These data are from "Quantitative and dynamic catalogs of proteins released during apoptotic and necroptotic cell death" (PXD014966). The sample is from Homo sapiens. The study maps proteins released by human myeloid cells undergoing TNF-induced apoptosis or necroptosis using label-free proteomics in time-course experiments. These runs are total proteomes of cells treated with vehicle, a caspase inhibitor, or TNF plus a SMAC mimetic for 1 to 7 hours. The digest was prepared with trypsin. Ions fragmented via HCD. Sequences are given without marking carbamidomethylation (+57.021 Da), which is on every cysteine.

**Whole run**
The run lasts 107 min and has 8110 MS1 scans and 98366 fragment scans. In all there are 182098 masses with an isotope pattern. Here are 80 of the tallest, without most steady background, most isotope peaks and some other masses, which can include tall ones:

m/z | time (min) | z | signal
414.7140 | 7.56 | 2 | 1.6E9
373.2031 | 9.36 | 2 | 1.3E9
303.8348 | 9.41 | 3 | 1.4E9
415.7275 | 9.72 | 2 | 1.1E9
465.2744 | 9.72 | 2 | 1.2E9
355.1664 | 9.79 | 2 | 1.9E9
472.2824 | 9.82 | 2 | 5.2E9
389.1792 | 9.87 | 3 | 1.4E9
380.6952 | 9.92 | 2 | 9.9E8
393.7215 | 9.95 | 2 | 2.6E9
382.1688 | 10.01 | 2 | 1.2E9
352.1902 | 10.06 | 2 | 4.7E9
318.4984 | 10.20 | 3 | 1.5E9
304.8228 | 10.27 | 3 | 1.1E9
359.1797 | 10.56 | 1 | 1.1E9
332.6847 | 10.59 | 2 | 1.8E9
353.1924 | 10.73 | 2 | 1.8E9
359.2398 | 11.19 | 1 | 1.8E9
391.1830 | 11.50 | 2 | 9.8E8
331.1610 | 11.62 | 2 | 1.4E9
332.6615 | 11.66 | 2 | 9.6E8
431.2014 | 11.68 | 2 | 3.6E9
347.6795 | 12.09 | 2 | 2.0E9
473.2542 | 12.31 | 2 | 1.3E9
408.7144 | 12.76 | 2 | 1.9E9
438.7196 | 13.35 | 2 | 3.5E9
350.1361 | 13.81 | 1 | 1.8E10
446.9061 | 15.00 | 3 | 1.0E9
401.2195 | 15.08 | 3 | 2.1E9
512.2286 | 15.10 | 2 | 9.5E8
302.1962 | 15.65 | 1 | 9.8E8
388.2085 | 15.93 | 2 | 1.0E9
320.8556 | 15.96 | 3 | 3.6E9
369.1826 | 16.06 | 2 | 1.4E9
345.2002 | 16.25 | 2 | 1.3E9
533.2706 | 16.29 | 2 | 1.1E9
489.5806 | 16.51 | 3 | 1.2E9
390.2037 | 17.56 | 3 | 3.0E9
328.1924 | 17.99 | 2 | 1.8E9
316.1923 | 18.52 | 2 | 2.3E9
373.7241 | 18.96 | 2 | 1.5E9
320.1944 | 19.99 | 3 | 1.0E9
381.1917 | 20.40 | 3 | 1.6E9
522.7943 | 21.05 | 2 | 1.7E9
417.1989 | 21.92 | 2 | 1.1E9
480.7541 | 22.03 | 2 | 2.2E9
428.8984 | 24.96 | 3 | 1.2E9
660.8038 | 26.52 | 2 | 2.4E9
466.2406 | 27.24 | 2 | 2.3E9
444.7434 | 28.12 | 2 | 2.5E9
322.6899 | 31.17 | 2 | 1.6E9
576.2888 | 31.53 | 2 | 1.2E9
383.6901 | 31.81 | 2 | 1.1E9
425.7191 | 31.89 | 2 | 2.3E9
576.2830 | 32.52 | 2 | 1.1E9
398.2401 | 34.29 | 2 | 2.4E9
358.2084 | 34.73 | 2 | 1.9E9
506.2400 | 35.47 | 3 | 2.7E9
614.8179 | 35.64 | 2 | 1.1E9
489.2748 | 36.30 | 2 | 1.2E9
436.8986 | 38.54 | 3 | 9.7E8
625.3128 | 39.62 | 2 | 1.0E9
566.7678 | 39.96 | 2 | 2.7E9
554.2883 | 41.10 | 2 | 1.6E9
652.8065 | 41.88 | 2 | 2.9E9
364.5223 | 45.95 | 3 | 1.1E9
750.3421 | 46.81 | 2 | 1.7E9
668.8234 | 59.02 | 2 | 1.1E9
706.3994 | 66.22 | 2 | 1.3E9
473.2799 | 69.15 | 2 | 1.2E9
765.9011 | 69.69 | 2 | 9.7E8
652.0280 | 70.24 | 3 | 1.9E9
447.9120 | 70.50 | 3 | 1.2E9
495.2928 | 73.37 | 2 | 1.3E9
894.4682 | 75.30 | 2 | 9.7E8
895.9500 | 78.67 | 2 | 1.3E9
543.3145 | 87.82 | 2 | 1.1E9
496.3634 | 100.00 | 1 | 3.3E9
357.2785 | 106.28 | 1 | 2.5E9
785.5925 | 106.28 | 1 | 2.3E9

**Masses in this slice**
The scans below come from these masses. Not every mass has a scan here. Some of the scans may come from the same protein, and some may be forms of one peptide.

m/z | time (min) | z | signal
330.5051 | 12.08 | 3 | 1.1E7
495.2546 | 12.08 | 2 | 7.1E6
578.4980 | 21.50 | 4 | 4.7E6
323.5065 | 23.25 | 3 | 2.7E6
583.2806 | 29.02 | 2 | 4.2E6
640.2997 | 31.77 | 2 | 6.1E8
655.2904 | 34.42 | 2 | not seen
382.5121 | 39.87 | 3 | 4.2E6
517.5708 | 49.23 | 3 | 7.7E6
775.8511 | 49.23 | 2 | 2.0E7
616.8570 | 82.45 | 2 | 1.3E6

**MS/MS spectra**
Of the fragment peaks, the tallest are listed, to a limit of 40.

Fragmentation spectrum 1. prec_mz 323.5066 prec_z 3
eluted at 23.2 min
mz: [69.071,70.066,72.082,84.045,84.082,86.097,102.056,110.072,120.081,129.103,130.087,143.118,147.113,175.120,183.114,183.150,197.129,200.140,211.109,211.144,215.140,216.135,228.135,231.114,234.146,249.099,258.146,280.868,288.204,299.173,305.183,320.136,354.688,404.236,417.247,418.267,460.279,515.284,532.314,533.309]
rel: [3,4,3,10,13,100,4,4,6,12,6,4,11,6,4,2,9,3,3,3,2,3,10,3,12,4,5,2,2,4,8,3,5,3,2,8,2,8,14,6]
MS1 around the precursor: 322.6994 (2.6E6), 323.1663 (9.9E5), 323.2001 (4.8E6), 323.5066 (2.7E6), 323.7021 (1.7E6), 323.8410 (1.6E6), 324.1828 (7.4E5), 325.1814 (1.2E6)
Match: ELEHALEK
P(correct): 90%
Other possibilities: none in contention
From: Porphobilinogen deaminase (HMBS, P08397)
Assignments: 84.045 imm. E-H2O, 84.082 imm. K-NH3, 86.097 imm. L/I, 102.056 a(1), 110.072 imm. H, 129.103 y(1)-H2O, 130.087 y(1)-NH3, 147.113 y(1), 215.140 a(2), 258.146 y(2)-H2O, 299.173 y(5) 2+, 354.688 y(6)-H2O 2+, 460.279 y(4)

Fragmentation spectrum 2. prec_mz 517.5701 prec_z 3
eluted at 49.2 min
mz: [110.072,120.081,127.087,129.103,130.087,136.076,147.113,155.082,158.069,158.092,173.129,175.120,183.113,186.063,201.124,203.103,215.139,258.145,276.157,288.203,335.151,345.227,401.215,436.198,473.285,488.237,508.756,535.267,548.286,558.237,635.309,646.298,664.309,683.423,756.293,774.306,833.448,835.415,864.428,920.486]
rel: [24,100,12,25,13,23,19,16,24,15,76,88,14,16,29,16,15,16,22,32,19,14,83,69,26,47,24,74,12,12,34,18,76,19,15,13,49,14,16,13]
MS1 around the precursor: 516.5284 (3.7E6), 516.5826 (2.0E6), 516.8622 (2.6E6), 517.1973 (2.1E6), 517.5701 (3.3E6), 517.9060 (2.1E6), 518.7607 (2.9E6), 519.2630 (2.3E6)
Match: GPSGCVESLEVTCR
P(correct): 99%
Other possibilities: none in contention
From: Glutamine--tRNA ligase (QARS1, P47897)
Assignments: 127.087 a(2), 155.082 b(2), 158.092 y(1)-NH3, 175.120 y(1), 335.151 y(2), 436.198 y(3), 488.237 y(8)-H2O 2+, 535.267 y(4), 558.237 b(6), 646.298 y(5)-H2O, 664.309 y(5), 756.293 b(8)-H2O, 774.306 b(8), 864.428 y(7)

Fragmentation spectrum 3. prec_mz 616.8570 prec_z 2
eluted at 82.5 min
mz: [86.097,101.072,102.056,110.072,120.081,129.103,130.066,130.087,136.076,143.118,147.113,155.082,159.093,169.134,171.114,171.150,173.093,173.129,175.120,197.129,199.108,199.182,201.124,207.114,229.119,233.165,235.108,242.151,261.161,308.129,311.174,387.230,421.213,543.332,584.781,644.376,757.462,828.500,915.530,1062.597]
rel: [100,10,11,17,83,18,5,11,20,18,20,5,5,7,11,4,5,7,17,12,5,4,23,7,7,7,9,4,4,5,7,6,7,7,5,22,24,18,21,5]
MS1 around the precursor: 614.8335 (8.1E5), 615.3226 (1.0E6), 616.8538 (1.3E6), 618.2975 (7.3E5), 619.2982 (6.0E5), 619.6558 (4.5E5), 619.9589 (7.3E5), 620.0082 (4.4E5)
Match: GLFSAITRPTAV
P(correct): 90%
Other possibilities: none in contention
From: E3 UFM1-protein ligase 1 (UFL1, O94874)
Assignments: 86.097 imm. L/I, 120.081 imm. F, 143.118 a(2), 155.082 internal-TA-H2O, 171.114 b(2), 173.093 internal-TA, 199.108 internal-PT, 207.114 internal-FS-CO, 233.165 internal-LF-CO, 235.108 internal-FS, 261.161 internal-LF, 387.230 y(4), 543.332 y(5), 644.376 y(6), 757.462 y(7), 828.500 y(8), 915.530 y(9), 1062.597 y(10)

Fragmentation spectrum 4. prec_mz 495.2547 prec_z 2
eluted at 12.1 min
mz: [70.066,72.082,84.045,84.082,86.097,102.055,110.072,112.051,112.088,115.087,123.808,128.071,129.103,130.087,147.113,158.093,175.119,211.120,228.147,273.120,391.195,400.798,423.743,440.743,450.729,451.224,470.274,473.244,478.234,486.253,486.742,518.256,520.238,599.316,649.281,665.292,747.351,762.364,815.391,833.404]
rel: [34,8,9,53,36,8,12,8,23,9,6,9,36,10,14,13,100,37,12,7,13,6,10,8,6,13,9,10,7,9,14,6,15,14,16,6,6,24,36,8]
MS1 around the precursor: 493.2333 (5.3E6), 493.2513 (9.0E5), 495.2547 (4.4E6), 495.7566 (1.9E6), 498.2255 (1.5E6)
Match: ARLEETDR
P(correct): 99%
Other possibilities: none in contention
From: Glutamine--tRNA ligase (QARS1, P47897)
Assignments: 84.045 imm. E-H2O, 86.097 imm. L/I, 102.055 imm. E, 112.088 imm. R-NH3, 158.093 y(1)-NH3, 175.119 y(1), 211.120 b(2)-NH3, 228.147 b(2), 273.120 y(2)-NH3, 391.195 y(3), 450.729 y(7)-H2O 2+, 451.224 y(7)-NH3 2+, 470.274 b(4), 486.253 prec-H2O 2+, 486.742 prec-NH3 2+, 520.238 y(4), 599.316 b(5), 649.281 y(5), 762.364 y(6), 815.391 b(7)

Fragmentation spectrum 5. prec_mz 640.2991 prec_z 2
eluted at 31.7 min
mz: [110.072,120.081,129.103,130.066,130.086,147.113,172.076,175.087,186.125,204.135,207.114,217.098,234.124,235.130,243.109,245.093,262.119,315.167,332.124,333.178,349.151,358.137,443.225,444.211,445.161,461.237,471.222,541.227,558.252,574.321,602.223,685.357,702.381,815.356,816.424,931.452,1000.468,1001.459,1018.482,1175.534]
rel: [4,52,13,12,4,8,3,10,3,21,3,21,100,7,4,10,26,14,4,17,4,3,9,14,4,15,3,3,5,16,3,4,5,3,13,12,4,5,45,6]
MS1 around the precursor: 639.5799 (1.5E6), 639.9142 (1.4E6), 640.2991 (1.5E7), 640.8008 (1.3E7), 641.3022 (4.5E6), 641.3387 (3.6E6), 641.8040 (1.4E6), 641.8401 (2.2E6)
Match: NFSDNQLQEGK
P(correct): 99%
Other possibilities: none in contention
From: Transgelin-2 (TAGLN2, P37802)
Assignments: 120.081 imm. F, 129.103 y(1)-H2O, 130.086 y(1)-NH3, 147.113 y(1), 186.125 y(2)-H2O, 204.135 y(2), 234.124 a(2), 235.130 a(2) M+1, 243.109 internal-NQ, 245.093 b(2)-NH3, 262.119 b(2), 315.167 y(3)-H2O, 332.124 b(3)-NH3, 333.178 y(3), 349.151 b(3), 358.137 internal-DNQ, 443.225 y(4)-H2O, 444.211 y(4)-NH3, 461.237 y(4), 471.222 internal-DNQL, 574.321 y(5), 685.357 y(6)-NH3, 702.381 y(6), 816.424 y(7), 931.452 y(8), 1000.468 y(9)-H2O, 1001.459 y(9)-NH3, 1018.482 y(9)

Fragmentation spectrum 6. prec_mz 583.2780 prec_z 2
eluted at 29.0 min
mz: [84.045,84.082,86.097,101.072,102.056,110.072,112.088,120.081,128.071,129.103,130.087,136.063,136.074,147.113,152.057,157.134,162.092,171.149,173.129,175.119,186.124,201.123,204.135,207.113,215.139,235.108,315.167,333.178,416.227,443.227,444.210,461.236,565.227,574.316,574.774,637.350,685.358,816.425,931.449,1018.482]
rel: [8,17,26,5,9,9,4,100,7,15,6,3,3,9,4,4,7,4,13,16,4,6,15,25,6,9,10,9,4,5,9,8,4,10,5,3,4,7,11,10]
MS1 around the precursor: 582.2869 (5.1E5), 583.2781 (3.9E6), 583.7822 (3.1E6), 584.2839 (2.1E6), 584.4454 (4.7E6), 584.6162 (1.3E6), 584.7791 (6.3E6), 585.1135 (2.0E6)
Compared with scan 5, the neutral mass is about 114.04 Da lighter. Recurring here: scan 5's y(1), y(2), y(3), y(4), y(5), y(7), y(8) and y(9). Moved by the same mass: scan 5's b(3) to 235.108 (b(2) here).
Match: FSDNQLQEGK
P(correct): 99%
Other possibilities: none in contention
From: Transgelin-2 (TAGLN2, P37802)
Assignments: 84.045 imm. E-H2O, 84.082 imm. K-NH3, 86.097 imm. L/I, 101.072 imm. Q, 102.056 imm. E, 120.081 imm. F, 129.103 y(1)-H2O, 130.087 y(1)-NH3, 147.113 y(1), 186.124 y(2)-H2O, 204.135 y(2), 207.113 a(2), 235.108 b(2), 315.167 y(3)-H2O, 333.178 y(3), 443.227 y(4)-H2O, 444.210 y(4)-NH3, 461.236 y(4), 574.316 y(5), 685.358 y(6)-NH3, 816.425 y(7), 931.449 y(8), 1018.482 y(9)

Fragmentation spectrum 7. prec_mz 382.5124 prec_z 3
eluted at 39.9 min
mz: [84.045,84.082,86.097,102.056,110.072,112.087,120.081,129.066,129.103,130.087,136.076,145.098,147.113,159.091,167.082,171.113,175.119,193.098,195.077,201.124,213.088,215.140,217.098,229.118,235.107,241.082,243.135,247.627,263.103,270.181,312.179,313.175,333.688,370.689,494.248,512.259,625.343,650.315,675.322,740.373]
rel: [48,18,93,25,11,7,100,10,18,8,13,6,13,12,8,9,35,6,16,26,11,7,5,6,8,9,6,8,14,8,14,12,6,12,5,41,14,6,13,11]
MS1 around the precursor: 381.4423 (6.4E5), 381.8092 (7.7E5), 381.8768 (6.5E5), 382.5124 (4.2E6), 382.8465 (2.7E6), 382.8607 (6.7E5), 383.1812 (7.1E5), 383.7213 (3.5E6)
Match: EEFDLEAHR
P(correct): 99%
Other possibilities: none in contention
From: Transcriptional adapter 1 (TADA1, Q96BN2)
Assignments: 84.045 imm. E-H2O, 86.097 imm. L/I, 102.056 a(1), 110.072 imm. H, 112.087 imm. R-NH3, 120.081 imm. F, 175.119 y(1), 201.124 internal-DL-CO, 215.140 internal-LE-CO, 229.118 internal-DL, 235.107 internal-FD-CO, 241.082 b(2)-H2O, 243.135 internal-LE, 247.627 y(4)-H2O 2+, 263.103 internal-FD, 312.179 y(2), 313.175 y(5) 2+, 370.689 y(6) 2+, 494.248 y(4)-H2O, 512.259 y(4), 625.343 y(5), 740.373 y(6)

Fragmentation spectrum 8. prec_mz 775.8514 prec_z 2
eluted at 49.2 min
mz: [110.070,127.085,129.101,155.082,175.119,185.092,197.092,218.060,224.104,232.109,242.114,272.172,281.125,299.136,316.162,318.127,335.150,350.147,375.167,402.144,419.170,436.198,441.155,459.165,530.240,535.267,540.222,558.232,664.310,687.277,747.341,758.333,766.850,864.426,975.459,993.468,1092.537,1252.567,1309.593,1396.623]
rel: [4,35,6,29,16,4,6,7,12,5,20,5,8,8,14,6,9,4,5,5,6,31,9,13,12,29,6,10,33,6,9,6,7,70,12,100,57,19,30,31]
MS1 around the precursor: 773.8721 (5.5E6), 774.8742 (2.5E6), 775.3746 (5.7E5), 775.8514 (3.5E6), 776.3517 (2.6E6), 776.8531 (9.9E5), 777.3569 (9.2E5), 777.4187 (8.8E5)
Same neutral mass as scan 2, in a different charge state and at about the same time. Shared peaks include scan 2's b(2), b(6), y(1), y(2), y(3), y(4), y(5) and y(7).
Match: GPSGCVESLEVTCR
P(correct): 99%
Other possibilities: none in contention
From: Glutamine--tRNA ligase (QARS1, P47897)
Assignments: 127.085 a(2), 155.082 b(2), 175.119 y(1), 185.092 internal-PS, 218.060 internal-GC, 224.104 b(3)-H2O, 242.114 b(3), 281.125 b(4)-H2O, 299.136 b(4), 318.127 y(2)-NH3, 335.150 y(2), 402.144 internal-PSGC, 419.170 y(3)-NH3, 436.198 y(3), 441.155 b(5)-H2O, 459.165 b(5), 530.240 a(6), 535.267 y(4), 540.222 b(6)-H2O, 558.232 b(6), 664.310 y(5), 687.277 b(7), 747.341 y(13) 2+, 766.850 prec-H2O 2+, 864.426 y(7), 975.459 y(8)-H2O, 993.468 y(8), 1092.537 y(9), 1252.567 y(10), 1309.593 y(11), 1396.623 y(12)

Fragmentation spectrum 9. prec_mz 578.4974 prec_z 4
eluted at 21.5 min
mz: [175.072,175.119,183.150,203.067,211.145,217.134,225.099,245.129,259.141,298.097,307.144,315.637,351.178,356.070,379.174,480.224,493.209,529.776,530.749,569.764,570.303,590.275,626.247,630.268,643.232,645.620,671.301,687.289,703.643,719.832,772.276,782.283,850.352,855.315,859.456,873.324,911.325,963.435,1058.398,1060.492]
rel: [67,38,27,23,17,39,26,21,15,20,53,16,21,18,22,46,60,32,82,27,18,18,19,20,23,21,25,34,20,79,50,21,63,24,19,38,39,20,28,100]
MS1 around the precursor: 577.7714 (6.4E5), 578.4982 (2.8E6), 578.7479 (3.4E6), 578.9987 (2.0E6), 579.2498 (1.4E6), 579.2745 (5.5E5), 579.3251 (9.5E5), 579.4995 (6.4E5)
Match: DSSSHEETPGSHPLYGHGECK
P(correct): 99%
Other possibilities: none in contention
From: Forkhead box protein P4 (FOXP4, Q8IVH2)
Assignments: 175.072 a(2), 183.150 internal-PL-CO, 203.067 b(2), 211.145 internal-PL, 225.099 internal-SH, 307.144 y(2), 315.637 y(5) 2+, 379.174 internal-PGSH, 480.224 y(13) 3+, 493.209 y(4), 530.749 y(9) 2+, 590.275 y(10)-H2O 2+, 626.247 b(12) 2+, 630.268 y(5), 643.232 b(6), 645.620 y(17) 3+, 671.301 y(12) 2+, 687.289 y(6), 703.643 y(19) 3+, 719.832 y(13) 2+, 772.276 b(7), 850.352 y(7), 855.315 b(8)-H2O, 873.324 b(8), 963.435 y(8), 1060.492 y(9)

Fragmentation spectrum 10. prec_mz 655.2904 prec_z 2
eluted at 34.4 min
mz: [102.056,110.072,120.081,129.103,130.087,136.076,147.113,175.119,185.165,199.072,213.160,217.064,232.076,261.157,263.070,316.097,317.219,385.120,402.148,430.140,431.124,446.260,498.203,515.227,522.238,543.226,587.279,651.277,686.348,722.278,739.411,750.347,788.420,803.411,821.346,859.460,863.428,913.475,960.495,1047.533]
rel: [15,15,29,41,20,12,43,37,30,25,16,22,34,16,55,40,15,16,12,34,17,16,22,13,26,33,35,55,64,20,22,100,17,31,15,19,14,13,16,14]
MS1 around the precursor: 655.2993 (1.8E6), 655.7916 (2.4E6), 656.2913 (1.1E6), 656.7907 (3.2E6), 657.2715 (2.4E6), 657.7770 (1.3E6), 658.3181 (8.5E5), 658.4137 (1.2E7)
Match: VLEM(ox)VEECER
P(correct): 90%
Other possibilities: none in contention
From: Tuftelin-interacting protein 11 (TFIP11, Q9UBB9)
Assignments: 102.056 imm. E, 175.119 y(1), 185.165 a(2), 213.160 b(2), 722.278 y(5), 821.346 y(6)

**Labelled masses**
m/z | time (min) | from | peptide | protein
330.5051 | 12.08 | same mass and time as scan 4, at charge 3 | ARLEETDR | QARS1
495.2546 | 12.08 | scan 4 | ARLEETDR | QARS1
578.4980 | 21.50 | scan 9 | DSSSHEETPGSHPLYGHGECK | FOXP4
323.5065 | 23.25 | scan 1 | ELEHALEK | HMBS
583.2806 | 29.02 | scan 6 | FSDNQLQEGK | TAGLN2
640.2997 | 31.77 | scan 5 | NFSDNQLQEGK | TAGLN2
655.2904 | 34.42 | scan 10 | VLEM(ox)VEECER | TFIP11
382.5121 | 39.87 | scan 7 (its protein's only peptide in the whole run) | EEFDLEAHR | TADA1 (rests on one peptide)
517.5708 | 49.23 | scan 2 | GPSGCVESLEVTCR | QARS1
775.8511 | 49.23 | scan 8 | GPSGCVESLEVTCR | QARS1
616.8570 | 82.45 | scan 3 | GLFSAITRPTAV | UFL1

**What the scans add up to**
- Scans 2, 4 and 8: 2 peptides of Glutamine--tRNA ligase (QARS1, P47897). These scans cover residues 194-201 and 653-666 of its 775 residues.
- Scans 5 and 6: 2 peptides of Transgelin-2 (TAGLN2, P37802). These scans cover residues 161-171 of its 199 residues.